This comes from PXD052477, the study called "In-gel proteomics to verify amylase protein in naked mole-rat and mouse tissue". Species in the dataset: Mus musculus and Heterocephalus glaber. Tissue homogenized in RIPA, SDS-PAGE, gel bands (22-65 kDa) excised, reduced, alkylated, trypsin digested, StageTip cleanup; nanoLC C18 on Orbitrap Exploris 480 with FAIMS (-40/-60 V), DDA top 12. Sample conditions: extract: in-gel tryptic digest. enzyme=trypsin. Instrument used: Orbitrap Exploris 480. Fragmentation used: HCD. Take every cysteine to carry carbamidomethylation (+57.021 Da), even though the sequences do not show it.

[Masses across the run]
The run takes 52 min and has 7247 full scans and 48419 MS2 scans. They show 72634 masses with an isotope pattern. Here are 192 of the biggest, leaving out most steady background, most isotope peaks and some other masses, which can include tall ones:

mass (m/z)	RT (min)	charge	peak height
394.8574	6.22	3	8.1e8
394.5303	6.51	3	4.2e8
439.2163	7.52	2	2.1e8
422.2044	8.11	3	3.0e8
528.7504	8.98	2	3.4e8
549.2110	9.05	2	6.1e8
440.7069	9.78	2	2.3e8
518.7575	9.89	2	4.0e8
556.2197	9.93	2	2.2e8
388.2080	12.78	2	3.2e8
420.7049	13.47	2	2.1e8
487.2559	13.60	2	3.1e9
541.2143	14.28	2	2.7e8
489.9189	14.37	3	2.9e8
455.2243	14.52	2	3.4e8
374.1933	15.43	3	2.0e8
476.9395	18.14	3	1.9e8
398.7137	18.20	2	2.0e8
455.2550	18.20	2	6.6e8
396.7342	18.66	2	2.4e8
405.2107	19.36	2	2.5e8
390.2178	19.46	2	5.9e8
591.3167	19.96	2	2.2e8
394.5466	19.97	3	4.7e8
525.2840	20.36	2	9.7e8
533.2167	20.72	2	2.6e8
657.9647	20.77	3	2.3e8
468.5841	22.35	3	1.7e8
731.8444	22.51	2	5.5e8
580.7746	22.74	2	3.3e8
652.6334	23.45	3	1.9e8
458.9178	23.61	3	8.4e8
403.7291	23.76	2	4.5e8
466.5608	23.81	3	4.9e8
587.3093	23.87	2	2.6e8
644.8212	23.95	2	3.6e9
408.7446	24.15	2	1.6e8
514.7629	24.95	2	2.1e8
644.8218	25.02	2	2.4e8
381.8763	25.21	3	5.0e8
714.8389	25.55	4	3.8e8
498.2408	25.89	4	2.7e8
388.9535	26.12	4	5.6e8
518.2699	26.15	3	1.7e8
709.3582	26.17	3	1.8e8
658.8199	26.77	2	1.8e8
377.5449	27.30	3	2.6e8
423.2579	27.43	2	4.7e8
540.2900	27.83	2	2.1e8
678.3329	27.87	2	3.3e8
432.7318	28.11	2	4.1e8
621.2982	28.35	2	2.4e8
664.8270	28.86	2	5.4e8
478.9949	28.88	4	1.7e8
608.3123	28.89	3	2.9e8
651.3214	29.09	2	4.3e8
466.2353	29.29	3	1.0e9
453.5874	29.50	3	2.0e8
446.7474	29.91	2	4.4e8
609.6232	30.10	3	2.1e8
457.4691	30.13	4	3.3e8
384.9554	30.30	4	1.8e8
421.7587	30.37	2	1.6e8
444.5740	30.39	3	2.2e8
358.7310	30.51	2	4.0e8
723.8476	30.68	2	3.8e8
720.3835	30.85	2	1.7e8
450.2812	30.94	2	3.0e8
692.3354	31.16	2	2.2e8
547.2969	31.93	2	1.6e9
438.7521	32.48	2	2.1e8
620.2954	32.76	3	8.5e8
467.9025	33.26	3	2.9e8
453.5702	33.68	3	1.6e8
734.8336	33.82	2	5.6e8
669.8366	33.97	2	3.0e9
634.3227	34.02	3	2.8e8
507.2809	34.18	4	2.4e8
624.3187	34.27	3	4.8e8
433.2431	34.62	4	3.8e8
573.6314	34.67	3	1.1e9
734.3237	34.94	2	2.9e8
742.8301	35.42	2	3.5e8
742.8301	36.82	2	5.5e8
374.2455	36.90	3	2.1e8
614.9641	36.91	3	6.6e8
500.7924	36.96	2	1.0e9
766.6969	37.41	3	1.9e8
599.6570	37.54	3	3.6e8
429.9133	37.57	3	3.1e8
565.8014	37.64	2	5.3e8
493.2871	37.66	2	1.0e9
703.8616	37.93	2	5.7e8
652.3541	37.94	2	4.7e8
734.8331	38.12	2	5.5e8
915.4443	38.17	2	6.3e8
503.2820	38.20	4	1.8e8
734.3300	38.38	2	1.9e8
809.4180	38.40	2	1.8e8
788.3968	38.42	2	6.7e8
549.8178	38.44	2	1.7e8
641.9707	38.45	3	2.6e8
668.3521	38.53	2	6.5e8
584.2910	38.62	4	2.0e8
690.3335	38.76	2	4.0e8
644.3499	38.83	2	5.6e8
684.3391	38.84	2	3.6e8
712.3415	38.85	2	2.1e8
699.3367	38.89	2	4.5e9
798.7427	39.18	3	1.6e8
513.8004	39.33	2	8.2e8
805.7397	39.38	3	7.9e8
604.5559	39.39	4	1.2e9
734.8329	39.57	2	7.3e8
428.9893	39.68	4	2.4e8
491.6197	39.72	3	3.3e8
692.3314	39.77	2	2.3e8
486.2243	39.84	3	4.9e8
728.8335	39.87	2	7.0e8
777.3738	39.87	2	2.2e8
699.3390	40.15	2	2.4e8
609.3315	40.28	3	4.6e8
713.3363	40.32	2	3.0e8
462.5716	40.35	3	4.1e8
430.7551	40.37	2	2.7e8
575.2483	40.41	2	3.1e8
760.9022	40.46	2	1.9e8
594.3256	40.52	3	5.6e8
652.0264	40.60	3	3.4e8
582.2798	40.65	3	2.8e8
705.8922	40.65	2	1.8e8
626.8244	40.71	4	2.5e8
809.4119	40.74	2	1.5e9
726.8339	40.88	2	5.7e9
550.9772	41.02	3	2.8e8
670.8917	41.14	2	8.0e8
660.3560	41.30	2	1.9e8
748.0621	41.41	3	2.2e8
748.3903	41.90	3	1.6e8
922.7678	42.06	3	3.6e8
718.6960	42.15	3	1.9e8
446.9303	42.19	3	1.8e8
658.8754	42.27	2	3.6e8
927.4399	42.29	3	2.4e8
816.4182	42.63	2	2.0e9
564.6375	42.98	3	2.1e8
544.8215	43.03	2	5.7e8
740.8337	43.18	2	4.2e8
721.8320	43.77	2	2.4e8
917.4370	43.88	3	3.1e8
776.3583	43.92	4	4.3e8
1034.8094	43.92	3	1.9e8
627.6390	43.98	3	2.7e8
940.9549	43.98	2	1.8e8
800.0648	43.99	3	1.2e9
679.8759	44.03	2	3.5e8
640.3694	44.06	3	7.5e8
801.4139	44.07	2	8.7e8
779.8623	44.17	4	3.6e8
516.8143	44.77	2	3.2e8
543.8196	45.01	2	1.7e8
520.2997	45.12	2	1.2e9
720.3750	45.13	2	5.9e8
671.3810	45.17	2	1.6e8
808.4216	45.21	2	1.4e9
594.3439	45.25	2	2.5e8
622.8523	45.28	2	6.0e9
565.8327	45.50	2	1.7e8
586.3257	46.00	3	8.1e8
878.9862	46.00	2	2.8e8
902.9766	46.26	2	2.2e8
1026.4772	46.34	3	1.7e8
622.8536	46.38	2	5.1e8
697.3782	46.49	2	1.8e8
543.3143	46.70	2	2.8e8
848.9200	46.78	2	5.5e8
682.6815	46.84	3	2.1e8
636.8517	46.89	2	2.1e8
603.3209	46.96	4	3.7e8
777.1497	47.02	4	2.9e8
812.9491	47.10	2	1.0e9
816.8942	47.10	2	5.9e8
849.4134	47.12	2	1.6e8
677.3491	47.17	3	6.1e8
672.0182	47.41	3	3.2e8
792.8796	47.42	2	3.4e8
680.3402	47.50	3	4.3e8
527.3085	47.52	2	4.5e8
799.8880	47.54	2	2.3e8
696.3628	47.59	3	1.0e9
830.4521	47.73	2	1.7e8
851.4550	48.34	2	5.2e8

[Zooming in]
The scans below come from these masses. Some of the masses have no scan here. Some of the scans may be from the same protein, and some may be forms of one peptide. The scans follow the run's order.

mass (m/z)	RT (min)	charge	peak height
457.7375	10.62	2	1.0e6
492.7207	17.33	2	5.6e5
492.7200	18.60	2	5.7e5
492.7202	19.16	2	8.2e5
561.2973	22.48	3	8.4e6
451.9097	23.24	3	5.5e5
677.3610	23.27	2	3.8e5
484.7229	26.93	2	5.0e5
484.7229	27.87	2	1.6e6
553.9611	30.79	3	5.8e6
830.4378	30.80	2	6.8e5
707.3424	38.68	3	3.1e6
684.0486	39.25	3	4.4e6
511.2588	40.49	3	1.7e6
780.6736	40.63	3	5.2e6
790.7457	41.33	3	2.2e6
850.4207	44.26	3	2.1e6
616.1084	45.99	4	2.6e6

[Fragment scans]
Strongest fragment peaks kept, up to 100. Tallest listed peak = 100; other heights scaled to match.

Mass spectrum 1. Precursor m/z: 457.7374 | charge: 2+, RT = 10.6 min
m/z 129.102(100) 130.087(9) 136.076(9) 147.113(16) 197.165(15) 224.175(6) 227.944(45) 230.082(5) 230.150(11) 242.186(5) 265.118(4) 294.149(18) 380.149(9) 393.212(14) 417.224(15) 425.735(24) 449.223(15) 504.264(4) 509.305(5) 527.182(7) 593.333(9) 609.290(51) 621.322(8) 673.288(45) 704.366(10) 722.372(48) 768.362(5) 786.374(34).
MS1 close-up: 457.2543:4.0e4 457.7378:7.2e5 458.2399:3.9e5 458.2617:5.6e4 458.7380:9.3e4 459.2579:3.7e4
Marked peaks: y1 at 147.113, y2 at 294.149, y5 at 673.288, y6 at 786.374, b2 at 242.186, b5 at 621.322, b6 at 768.362, y1-18 at 129.102, y1-17 at 130.087, y2-64 at 230.150, y3-64 at 393.212, y5-64 at 609.290, y6-64 at 722.372, b2-18 at 224.175, b6-64 at 704.366, a5 at 593.333, precursor-64^2+ at 425.735, precursor-17^2+ at 449.223, int(SEY) at 380.149, int(SEYM(ox)) at 527.182, Y immonium at 136.076
Candidates:
1) KLSEYM(ox)K, 98%

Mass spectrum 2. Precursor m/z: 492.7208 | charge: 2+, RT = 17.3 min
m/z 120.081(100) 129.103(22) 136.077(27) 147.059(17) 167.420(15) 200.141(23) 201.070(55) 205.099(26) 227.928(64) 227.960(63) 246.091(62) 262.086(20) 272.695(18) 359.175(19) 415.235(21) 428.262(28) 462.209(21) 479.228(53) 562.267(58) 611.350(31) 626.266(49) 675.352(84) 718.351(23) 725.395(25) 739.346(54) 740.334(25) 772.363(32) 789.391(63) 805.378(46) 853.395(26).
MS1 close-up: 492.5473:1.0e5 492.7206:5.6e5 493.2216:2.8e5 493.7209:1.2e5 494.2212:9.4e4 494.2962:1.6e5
Marked peaks: y4 at 479.228, y5 at 626.266, y6 at 739.346, y7 at 853.395, b2 at 246.091, b3 at 359.175, y1-18 at 129.103, y2-18 at 200.141, y5-64 at 562.267, y6-64 at 675.352, y7-64 at 789.391
Candidates:
1) MNLM(ox)NM(ox)AK, 99%

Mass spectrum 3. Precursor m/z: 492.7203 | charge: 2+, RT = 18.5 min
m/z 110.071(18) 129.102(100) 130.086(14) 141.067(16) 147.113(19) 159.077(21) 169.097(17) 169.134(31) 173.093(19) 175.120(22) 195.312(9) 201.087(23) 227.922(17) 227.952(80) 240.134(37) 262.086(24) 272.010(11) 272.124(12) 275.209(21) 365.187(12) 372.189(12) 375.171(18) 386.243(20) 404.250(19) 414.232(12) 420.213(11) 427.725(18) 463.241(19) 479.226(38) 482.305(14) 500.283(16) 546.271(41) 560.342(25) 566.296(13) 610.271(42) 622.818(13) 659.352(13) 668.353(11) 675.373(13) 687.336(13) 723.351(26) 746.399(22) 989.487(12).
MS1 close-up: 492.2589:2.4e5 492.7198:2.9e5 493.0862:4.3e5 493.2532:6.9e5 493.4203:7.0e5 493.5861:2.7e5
Marked peaks: y1 at 147.113, y3 at 365.187, y4 at 479.226, y5 at 610.271, y6 at 723.351, b2 at 262.086, b3 at 375.171, y1-18 at 129.102, y1-17 at 130.086, y5-64 at 546.271, y6-64 at 659.352
Candidates:
1) M(ox)NLMNM(ox)AK, 95%

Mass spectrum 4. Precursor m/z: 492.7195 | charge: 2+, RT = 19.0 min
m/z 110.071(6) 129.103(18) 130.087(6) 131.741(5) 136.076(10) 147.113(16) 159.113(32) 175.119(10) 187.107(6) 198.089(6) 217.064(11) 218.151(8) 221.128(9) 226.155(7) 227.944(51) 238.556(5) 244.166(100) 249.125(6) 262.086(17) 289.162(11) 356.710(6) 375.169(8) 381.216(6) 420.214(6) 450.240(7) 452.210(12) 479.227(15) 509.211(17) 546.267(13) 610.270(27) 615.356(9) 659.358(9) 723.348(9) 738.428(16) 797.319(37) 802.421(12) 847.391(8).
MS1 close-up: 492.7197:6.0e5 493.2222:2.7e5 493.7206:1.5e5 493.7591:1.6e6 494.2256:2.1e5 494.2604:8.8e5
The same precursor as scan 3 and at about the same time. The peaks in common include scan 3's b2, b3, y1, y4, y5 and y6.
Marked peaks: y1 at 147.113, y2 at 218.151, y4 at 479.227, y5 at 610.270, y6 at 723.348, b2 at 262.086, b3 at 375.169, y1-18 at 129.103, y1-17 at 130.087, y5-64 at 546.267, y6-64 at 659.358, b2-64 at 198.089
Candidates:
1) M(ox)NLMNM(ox)AK, 95%

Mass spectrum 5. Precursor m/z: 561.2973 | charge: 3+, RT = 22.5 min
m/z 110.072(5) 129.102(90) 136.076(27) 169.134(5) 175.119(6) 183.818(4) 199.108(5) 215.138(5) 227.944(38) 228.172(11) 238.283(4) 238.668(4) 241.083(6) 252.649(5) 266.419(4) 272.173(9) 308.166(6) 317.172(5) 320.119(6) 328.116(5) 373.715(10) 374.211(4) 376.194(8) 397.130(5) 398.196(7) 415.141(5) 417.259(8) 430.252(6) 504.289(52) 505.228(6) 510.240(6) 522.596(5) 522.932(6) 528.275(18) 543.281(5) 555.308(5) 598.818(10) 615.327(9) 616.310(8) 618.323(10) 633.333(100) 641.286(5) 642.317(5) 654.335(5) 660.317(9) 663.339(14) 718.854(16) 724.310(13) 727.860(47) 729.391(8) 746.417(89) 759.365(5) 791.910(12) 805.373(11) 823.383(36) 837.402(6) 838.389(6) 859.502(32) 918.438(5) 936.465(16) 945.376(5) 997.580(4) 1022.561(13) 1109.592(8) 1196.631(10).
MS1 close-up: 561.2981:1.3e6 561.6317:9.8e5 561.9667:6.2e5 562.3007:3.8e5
Marked peaks: y3 at 417.259, y4 at 504.289, y4^2+ at 252.649, y5 at 633.333, y5^2+ at 317.172, y6 at 746.417, y6^2+ at 373.715, y7 at 859.502, y7^2+ at 430.252, y8 at 1022.561, y9 at 1109.592, y9^2+ at 555.308, y10 at 1196.631, y10^2+ at 598.818, y11^2+ at 663.339, y12^2+ at 727.860, y13^2+ at 791.910, y13^3+ at 528.275, b2 at 228.172, b6 at 660.317, b7 at 823.383, b8 at 936.465, y1-18 at 129.102, y5-18 at 615.327, y5-17 at 616.310, y5-18^2+ at 308.166, y6-17 at 729.391, y11-18^2+ at 654.335, y12-18^2+ at 718.854, b6-18 at 642.317, b7-18 at 805.373, Y immonium at 136.076
Candidates:
1) VKEESSYLLESNRK, 99%

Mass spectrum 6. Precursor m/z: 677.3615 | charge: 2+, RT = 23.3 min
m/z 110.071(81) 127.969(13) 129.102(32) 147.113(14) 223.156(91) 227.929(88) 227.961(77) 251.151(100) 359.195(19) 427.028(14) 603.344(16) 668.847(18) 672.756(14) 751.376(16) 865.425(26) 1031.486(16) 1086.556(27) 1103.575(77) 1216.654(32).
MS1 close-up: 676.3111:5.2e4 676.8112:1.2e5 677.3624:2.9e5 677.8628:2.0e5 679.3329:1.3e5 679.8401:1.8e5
Marked peaks: y1 at 147.113, y5 at 603.344, y10 at 1103.575, y11 at 1216.654, b2 at 251.151, b7 at 751.376, b8 at 865.425, y1-18 at 129.102, y3-17 at 359.195, y10-17 at 1086.556, a2 at 223.156, precursor-17^2+ at 668.847, H immonium at 110.071
Candidates:
1) HLNATVN(deam)NLQTK, 85%
2) something unlisted, 15%

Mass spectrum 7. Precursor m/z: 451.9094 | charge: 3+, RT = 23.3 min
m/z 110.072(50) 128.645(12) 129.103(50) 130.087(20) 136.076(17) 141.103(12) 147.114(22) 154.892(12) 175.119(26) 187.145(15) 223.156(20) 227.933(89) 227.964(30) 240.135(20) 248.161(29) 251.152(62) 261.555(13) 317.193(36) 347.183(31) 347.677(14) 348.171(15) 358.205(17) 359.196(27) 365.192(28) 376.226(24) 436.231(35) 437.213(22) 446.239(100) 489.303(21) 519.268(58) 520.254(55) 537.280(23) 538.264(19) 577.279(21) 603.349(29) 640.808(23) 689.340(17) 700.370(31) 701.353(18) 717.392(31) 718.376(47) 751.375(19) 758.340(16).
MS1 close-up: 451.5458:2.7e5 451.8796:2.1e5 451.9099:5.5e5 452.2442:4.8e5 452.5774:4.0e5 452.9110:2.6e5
Same neutral mass as scan 6, at another charge and at about the same time. Shared peaks include scan 6's b2, b7, y1 and y5.
Marked peaks: y1 at 147.114, y2 at 248.161, y4 at 489.303, y5 at 603.349, y6 at 718.376, b2 at 251.152, b3 at 365.192, b4 at 436.231, b5 at 537.280, b7 at 751.375, y1-18 at 129.103, y1-17 at 130.087, y3-18 at 358.205, y3-17 at 359.196, y6-18 at 700.370, y6-17 at 701.353, b3-18 at 347.183, b3-17 at 348.171, b5-18 at 519.268, b5-17 at 520.254, a2 at 223.156, precursor-17^3+ at 446.239, H immonium at 110.072
Candidates:
1) HLNATVN(deam)NLQTK, 98%

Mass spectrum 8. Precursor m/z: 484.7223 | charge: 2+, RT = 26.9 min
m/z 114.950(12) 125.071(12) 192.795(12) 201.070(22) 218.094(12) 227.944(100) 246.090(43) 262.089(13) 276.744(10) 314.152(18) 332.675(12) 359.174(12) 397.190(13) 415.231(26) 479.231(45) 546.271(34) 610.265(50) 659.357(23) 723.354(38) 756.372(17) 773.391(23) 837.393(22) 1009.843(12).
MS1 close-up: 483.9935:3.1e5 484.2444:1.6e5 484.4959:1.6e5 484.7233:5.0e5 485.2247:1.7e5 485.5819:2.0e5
Compared with scan 4, this peptide measures about 15.99 Da lighter. Recurring here: scan 4's y4, y5 and y6. Moved by the same mass: scan 4's b2 to 246.090, b3 to 359.174.
Marked peaks: y4 at 479.231, y5 at 610.265, y6 at 723.354, y7 at 837.393, b2 at 246.090, b3 at 359.174, y4-64 at 415.231, y5-64 at 546.271, y6-64 at 659.357, a2 at 218.094
Candidates:
1) MNLMNM(ox)AK, 95%

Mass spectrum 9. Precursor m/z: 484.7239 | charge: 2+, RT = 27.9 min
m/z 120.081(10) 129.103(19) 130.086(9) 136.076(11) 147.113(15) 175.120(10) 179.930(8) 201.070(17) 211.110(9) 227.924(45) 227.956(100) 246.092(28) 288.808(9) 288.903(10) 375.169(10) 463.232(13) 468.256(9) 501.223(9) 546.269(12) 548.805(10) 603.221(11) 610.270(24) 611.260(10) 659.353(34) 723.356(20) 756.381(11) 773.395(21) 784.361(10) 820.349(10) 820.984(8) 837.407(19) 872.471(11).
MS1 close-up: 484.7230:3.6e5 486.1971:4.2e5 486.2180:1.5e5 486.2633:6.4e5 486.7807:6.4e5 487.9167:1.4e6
Same precursor as scan 8. A modification may sit on another residue here, which would move the fragments between the two sites. Recurring here: scan 8's b2, y5, y6 and y7.
Marked peaks: y1 at 147.113, y4 at 463.232, y5 at 610.270, y6 at 723.356, y7 at 837.407, b2 at 246.092, y1-18 at 129.103, y1-17 at 130.086, y5-64 at 546.269, y6-64 at 659.353, y7-64 at 773.395, b5-17 at 603.221, int(NLM(ox)) at 375.169
Candidates:
1) MNLM(ox)NMAK, 90%
2) MNLMNM(ox)AK, 10%
The doubt is over which residue is modified.

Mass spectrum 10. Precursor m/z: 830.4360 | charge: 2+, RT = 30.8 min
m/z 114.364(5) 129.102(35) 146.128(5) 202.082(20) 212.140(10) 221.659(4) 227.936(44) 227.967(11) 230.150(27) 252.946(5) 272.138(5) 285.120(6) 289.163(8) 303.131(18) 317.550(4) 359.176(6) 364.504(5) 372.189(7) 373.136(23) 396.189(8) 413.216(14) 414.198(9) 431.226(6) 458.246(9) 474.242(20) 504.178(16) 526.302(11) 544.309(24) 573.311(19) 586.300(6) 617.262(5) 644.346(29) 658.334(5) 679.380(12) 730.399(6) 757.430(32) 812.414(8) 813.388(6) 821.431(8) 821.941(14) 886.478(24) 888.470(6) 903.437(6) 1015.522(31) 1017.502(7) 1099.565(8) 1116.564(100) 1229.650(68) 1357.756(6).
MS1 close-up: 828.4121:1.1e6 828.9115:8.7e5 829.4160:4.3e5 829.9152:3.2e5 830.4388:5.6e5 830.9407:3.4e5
Marked peaks: y2 at 289.163, y4 at 474.242, y5 at 573.311, y6 at 644.346, y7 at 757.430, y8 at 886.478, y9 at 1015.522, y10 at 1116.564, y11 at 1229.650, y12 at 1357.756, y12^2+ at 679.380, b2 at 202.082, b3 at 303.131, b4 at 431.226, b5 at 544.309, b8 at 903.437, y2-17 at 272.138, b3-18 at 285.120, b4-18 at 413.216, b4-17 at 414.198, b5-18 at 526.302, precursor-18^2+ at 821.431, int(TK-18) at 212.140, int(TK) at 230.150
Candidates:
1) SNTKLTEELAVANNR, 99%

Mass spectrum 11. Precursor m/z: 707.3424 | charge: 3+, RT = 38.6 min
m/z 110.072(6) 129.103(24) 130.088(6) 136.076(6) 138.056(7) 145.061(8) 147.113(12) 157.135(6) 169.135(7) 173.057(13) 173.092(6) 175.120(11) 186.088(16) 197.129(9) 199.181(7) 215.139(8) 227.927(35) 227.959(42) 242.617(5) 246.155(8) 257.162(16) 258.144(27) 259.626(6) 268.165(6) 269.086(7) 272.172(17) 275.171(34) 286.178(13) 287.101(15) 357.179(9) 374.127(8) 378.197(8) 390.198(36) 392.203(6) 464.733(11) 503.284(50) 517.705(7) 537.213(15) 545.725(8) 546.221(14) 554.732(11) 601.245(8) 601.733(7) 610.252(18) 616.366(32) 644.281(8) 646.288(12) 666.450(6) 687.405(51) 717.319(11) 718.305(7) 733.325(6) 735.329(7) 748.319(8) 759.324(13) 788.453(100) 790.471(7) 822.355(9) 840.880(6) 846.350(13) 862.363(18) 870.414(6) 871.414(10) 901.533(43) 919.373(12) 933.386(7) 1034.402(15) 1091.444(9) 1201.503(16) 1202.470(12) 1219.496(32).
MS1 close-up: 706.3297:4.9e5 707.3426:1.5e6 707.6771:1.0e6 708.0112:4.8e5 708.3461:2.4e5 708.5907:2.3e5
Marked peaks: y1 at 147.113, y2 at 275.171, y3 at 390.198, y4 at 503.284, y5 at 616.366, y6 at 687.405, y7 at 788.453, y8 at 901.533, b2 at 173.057, b3 at 287.101, b4 at 374.127, b7 at 646.288, b8 at 733.325, b9 at 862.363, b10 at 919.373, b11 at 1034.402, b11^2+ at 517.705, b12 at 1091.444, b12^2+ at 546.221, b13 at 1219.496, b13^2+ at 610.252, b15^2+ at 717.319, y1-18 at 129.103, y1-17 at 130.088, y2-18 at 257.162, y2-17 at 258.144, b3-18 at 269.086, b12-18^2+ at 537.213, b13-17 at 1202.470, b13-18^2+ at 601.245, b13-17^2+ at 601.733, a2 at 145.061, int(TA) at 173.092, int(GQ) at 186.088, int(IT-18) at 197.129, int(IT) at 215.139, int(ITA-18) at 268.165, int(ITA) at 286.178, int(LDQ) at 357.179
Candidates:
1) DGNSSKGSEGDGQITAILDQK, 99%

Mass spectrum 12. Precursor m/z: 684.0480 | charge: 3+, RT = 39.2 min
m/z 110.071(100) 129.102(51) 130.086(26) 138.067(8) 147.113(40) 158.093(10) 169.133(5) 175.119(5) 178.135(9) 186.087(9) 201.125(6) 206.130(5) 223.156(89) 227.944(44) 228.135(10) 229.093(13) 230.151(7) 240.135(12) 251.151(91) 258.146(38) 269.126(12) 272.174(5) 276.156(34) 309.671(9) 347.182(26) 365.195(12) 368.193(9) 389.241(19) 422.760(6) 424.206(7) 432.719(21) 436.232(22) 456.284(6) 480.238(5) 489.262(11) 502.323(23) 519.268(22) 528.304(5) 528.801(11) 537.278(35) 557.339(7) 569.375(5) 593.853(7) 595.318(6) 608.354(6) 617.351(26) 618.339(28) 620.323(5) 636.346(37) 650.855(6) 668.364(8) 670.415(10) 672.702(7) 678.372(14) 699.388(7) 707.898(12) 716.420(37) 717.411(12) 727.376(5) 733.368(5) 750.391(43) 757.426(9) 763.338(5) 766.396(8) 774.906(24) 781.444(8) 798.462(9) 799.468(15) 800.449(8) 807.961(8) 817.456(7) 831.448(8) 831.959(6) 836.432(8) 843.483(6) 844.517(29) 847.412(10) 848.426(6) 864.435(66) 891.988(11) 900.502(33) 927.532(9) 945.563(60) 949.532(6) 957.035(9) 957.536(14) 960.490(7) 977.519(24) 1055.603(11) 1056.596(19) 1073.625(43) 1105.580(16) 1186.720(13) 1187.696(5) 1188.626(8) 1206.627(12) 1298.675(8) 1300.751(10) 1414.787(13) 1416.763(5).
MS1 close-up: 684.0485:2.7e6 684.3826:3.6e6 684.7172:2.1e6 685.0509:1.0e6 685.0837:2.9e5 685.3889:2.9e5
Relative to scan 7, this peptide measures about 696.42 Da heavier. Shared peaks include that scan's b2, b3, b4, b5 and y1. Shifted by that mass: scan 7's y6 to 1414.787 (y12 here).
Marked peaks: y1 at 147.113, y2 at 276.156, y3 at 389.241, y4 at 502.323, y5 at 617.351, y6 at 716.420, y7 at 844.517, y7^2+ at 422.760, y8 at 945.563, y9 at 1073.625, y10 at 1186.720, y10^2+ at 593.853, y11 at 1300.751, y12 at 1414.787, y12^2+ at 707.898, y13^2+ at 757.426, y14^2+ at 807.961, y15^2+ at 843.483, y16^2+ at 900.502, y17^2+ at 957.035, b2 at 251.151, b3 at 365.195, b4 at 436.232, b5 at 537.278, b6 at 636.346, b7 at 750.391, b8 at 864.435, b8^2+ at 432.719, b9 at 977.519, b9^2+ at 489.262, b10 at 1105.580, b11 at 1206.627, b14^2+ at 774.906, b15^2+ at 831.448, y1-18 at 129.102, y1-17 at 130.086, y2-18 at 258.146, y6-17 at 699.388, y9-18 at 1055.603, y9-17 at 1056.596, y9-18^2+ at 528.304, y9-17^2+ at 528.801, y16-17^2+ at 891.988, b3-18 at 347.182, b5-18 at 519.268, b6-18 at 618.339, b6-18^2+ at 309.671, b7-17 at 733.368, b8-17 at 847.412, b8-17^2+ at 424.206, b9-17 at 960.490, b11-18 at 1188.626, b13-17 at 1416.763, b14-17^2+ at 766.396, a2 at 223.156, a6 at 608.354, precursor-17^3+ at 678.372, int(NA-28) at 158.093, int(NA) at 186.087, int(TV) at 201.125, int(LN) at 228.135, int(NN) at 229.093, int(TK) at 230.151, int(KVDL) at 456.284, H immonium at 110.071, y17^2+ iso1 at 957.536
Candidates:
1) HLNATVNNLQTKVDLLEK, 99%

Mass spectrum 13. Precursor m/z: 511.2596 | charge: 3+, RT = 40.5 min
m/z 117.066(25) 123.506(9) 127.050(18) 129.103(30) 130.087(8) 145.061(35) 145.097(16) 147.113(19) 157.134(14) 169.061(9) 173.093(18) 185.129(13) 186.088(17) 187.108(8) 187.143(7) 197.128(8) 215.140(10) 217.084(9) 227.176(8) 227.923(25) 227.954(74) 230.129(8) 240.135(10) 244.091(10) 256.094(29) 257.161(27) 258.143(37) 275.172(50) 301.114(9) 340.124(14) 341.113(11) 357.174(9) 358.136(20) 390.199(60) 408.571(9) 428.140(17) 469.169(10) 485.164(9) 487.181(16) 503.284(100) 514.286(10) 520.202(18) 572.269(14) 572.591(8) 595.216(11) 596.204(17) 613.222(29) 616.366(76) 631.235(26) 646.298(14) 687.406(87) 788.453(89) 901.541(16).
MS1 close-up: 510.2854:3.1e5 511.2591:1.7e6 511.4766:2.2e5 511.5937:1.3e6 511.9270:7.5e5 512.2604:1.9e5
Compared with scan 11, the neutral mass is about 588.25 Da lighter. Recurring here: that scan's y1, y2, y3, y4, y5, y6, y7 and y8. Moved by the same mass: scan 11's b13 to 631.235 (b7 here).
Marked peaks: y1 at 147.113, y2 at 275.172, y3 at 390.199, y4 at 503.284, y5 at 616.366, y6 at 687.406, y7 at 788.453, y8 at 901.541, b2 at 145.061, b7 at 631.235, y1-18 at 129.103, y1-17 at 130.087, y2-18 at 257.161, y2-17 at 258.143, b2-18 at 127.050, b3-18 at 256.094, b5-18 at 428.140, b6-18 at 485.164, b7-18 at 613.222, a2 at 117.066, int(TA-28) at 145.097, int(AI-28) at 157.134, int(TA) at 173.093, int(AI) at 185.129, int(GQ) at 186.088, int(IT-28) at 187.143, int(IT-18) at 197.128, int(IT) at 215.140, int(SE) at 217.084, int(IL) at 227.176, int(DQ) at 244.091, int(DGQ) at 301.114, int(GDGQ) at 358.136
Candidates:
1) GSEGDGQITAILDQK, 99%

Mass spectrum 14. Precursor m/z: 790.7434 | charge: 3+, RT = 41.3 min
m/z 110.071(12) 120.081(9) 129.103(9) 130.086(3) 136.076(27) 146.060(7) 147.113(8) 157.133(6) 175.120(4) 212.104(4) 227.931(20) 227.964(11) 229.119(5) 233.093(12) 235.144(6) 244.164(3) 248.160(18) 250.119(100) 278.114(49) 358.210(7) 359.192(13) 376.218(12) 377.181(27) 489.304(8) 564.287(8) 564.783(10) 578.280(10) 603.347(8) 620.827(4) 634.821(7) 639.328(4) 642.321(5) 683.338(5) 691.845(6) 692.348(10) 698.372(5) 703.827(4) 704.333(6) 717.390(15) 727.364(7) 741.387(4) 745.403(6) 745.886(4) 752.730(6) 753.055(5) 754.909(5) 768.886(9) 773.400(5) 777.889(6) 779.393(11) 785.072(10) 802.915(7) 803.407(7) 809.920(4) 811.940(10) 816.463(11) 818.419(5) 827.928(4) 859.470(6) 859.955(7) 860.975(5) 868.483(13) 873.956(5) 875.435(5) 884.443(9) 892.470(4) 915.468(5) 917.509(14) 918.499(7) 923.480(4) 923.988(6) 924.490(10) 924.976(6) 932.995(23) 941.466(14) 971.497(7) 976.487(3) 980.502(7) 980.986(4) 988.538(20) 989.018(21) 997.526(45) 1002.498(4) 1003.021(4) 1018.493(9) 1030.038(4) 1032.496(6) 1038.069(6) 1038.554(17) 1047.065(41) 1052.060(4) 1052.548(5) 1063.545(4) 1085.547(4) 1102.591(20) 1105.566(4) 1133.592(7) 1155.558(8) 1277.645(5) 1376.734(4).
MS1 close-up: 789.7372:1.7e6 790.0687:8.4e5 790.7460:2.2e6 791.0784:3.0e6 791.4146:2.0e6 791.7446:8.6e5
Against scan 7, the neutral mass is about 1016.50 Da heavier. Recurring here: scan 7's y1, y2, y4 and y5.
Marked peaks: y1 at 147.113, y2 at 248.160, y3 at 376.218, y4 at 489.304, y5 at 603.347, y6 at 717.390, y6^2+ at 359.192, y7 at 816.463, y8 at 917.509, y9 at 988.538, y10 at 1102.591, y13^2+ at 754.909, y14^2+ at 811.940, y15^2+ at 868.483, y16^2+ at 932.995, y17^2+ at 997.526, y18^2+ at 1047.065, y18^3+ at 698.372, y19^3+ at 752.730, b2 at 278.114, b3 at 377.181, b8 at 1018.493, b9 at 1155.558, b9^2+ at 578.280, b10^2+ at 634.821, b11^2+ at 691.845, b12^2+ at 727.364, b13^2+ at 777.889, b15^2+ at 884.443, b16^2+ at 941.466, y1-18 at 129.103, y1-17 at 130.086, y3-18 at 358.210, y10-17 at 1085.547, y15-18^2+ at 859.470, y15-17^2+ at 859.955, y16-18^2+ at 923.988, y16-17^2+ at 924.490, y18-18^2+ at 1038.069, y18-17^2+ at 1038.554, b11-17^2+ at 683.338, b13-18^2+ at 768.886, b14-18^2+ at 818.419, b15-18^2+ at 875.435, a2 at 250.119, precursor-17^3+ at 785.072, int(VE) at 229.119, H immonium at 110.071, Y immonium at 136.076
Candidates:
1) NYVEELNRHLNATVNNLQTK, 99%

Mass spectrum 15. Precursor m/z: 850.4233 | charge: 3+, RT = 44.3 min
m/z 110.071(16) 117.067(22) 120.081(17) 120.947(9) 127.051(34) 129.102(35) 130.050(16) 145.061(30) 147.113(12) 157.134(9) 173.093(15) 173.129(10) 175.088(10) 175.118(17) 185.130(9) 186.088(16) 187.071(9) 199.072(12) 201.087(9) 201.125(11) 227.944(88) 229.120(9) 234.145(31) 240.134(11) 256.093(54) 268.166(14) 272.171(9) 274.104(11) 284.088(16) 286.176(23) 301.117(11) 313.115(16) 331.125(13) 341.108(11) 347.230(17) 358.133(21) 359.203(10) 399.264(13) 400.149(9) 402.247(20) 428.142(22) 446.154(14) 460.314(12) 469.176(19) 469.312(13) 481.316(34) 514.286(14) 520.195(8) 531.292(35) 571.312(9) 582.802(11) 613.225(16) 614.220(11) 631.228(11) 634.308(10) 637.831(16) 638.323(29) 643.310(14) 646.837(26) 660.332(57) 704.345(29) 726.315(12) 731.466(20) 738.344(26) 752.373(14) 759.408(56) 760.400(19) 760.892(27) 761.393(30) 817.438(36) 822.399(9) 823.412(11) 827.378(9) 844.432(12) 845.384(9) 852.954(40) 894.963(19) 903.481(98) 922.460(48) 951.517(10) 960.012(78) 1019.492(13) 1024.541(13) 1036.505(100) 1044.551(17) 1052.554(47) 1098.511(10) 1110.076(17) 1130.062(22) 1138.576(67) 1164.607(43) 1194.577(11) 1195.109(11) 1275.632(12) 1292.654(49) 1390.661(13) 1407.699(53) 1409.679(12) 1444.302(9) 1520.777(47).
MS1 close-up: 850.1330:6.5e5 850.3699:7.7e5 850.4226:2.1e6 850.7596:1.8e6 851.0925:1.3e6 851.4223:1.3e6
Relative to scan 13, the neutral mass is about 1017.49 Da heavier. Shared peaks include scan 13's b2 and b7. Moved by the same mass: scan 13's y1 to 1164.607 (y9 here), y2 to 1292.654 (y10 here), y3 to 1407.699 (y11 here), y4 to 1520.777 (y12 here).
Marked peaks: y1 at 175.118, y3 at 402.247, y4 at 531.292, y5 at 660.332, y6 at 759.408, y7 at 922.460, y8 at 1036.505, y9 at 1164.607, y9^2+ at 582.802, y10 at 1292.654, y10^2+ at 646.837, y11 at 1407.699, y11^2+ at 704.345, y12 at 1520.777, y12^2+ at 760.892, y13^2+ at 817.438, y14^2+ at 852.954, y15^2+ at 903.481, y16^2+ at 960.012, y18^2+ at 1052.554, y19^2+ at 1110.076, y20^2+ at 1138.576, b2 at 145.061, b3 at 274.104, b4 at 331.125, b5 at 446.154, b7 at 631.228, y5-17 at 643.310, y8-17 at 1019.492, y10-17 at 1275.632, y10-18^2+ at 637.831, y10-17^2+ at 638.323, y11-17 at 1390.661, y12-17^2+ at 752.373, y15-17^2+ at 894.963, y16-17^2+ at 951.517, y20-17^2+ at 1130.062, y21-17^2+ at 1194.577, b2-18 at 127.051, b3-18 at 256.093, b4-18 at 313.115, b5-18 at 428.142, b7-18 at 613.225, b8-18 at 726.315, a2 at 117.067, precursor-18^3+ at 844.432, int(AI-28) at 157.134, int(TA) at 173.093, int(AI) at 185.130, int(GQ) at 186.088, int(EG) at 187.071, int(LD-28) at 201.125, int(LD) at 229.120, int(ITA-18) at 268.166, int(ITA) at 286.176, int(DGQ) at 301.117, int(ITAI) at 399.264, y12^2+ iso1 at 761.393
Candidates:
1) GSEGDGQITAILDQKNYVEELNR, 99%

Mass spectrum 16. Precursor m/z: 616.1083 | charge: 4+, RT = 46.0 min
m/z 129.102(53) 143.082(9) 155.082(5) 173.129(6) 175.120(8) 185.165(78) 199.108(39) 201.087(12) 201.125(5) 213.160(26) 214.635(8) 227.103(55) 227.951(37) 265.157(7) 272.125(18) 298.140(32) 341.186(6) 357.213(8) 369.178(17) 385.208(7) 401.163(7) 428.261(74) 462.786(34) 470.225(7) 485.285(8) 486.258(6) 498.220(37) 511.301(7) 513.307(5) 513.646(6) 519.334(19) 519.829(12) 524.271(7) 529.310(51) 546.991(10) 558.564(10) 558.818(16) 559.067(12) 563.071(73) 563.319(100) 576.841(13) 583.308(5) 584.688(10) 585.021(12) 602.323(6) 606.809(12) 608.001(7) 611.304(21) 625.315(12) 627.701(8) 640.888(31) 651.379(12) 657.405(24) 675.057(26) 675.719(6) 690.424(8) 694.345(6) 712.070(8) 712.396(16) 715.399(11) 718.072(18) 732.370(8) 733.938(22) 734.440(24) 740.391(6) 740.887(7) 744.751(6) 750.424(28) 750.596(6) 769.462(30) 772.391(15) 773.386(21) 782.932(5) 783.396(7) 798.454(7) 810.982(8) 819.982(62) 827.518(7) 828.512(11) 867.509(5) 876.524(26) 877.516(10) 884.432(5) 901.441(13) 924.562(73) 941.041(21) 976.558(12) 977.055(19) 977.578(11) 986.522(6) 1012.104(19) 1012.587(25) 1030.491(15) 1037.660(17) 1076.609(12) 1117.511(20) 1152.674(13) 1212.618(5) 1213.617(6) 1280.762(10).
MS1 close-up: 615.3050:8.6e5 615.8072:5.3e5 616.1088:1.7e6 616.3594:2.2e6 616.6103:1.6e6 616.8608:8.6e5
Marked peaks: y1 at 175.120, y4 at 428.261, y4^2+ at 214.635, y5 at 529.310, y5^2+ at 265.157, y6 at 657.405, y8 at 827.518, y9 at 924.562, y9^2+ at 462.786, y10 at 1037.660, y10^2+ at 519.334, y11 at 1152.674, y11^2+ at 576.841, y12 at 1280.762, y12^2+ at 640.888, y13^2+ at 690.424, y14^2+ at 733.938, y15^2+ at 769.462, y15^3+ at 513.307, y16^2+ at 819.982, y16^3+ at 546.991, y17^2+ at 876.524, y17^3+ at 584.688, y18^2+ at 941.041, y18^3+ at 627.701, y19^2+ at 976.558, y19^3+ at 651.379, y20^3+ at 675.057, y21^2+ at 1076.609, y21^3+ at 718.072, y22^3+ at 750.424, y22^4+ at 563.071, b2 at 213.160, y5-18 at 511.301, y16-18^2+ at 810.982, y17-18^2+ at 867.509, b6-18 at 563.319, a2 at 185.165, int(AA) at 143.082, int(PG) at 155.082, int(TP) at 199.108, int(EA) at 201.087, int(PE) at 227.103, int(EAA) at 272.125, int(PEA) at 298.140, int(KDL) at 357.213, int(PEAA) at 369.178, int(AAEI) at 385.208, int(PEAAE) at 498.220, int(PEAAEI) at 611.304, y15^3+ iso1 at 513.646, y17^3+ iso1 at 585.021, y14^2+ iso1 at 734.440, y19^2+ iso1 at 977.055
Candidates:
1) LVPEAAEITASVKDLPGLKTPVGR, 99%

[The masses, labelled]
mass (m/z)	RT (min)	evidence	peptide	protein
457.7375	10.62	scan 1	KLSEYM(ox)K	Rufy3
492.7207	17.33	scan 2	MNLM(ox)NM(ox)AK	Rufy3
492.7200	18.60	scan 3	M(ox)NLMNM(ox)AK	Rufy3
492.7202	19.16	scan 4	M(ox)NLMNM(ox)AK	Rufy3
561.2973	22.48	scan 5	VKEESSYLLESNRK	Rufy3
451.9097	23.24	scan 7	HLNATVN(deam)NLQTK	Rufy3
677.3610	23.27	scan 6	HLNATVN(deam)NLQTK	Rufy3
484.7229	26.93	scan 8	MNLMNM(ox)AK	Rufy3
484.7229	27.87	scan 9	MNLM(ox)NMAK (site uncertain)	Rufy3
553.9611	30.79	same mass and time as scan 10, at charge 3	SNTKLTEELAVANNR	Rufy3
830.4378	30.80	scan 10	SNTKLTEELAVANNR	Rufy3
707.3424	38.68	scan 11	DGNSSKGSEGDGQITAILDQK	Rufy3
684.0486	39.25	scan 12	HLNATVNNLQTKVDLLEK	Rufy3
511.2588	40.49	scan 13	GSEGDGQITAILDQK	Rufy3
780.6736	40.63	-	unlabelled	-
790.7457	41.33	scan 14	NYVEELNRHLNATVNNLQTK	Rufy3
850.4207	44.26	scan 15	GSEGDGQITAILDQKNYVEELNR	Rufy3
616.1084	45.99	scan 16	LVPEAAEITASVKDLPGLKTPVGR	Rufy3

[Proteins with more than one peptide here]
- Scans 1, 2, 3, 4, 5, 6, 7, 8, 9, 10, 11, 12, 13, 14, 15 and 16: 11 peptides of Protein RUFY3 (Rufy3, Q9D394, Mus musculus). These scans cover residues 70-77, 139-162, 175-181, 244-305 and 316-329 of its 469 residues.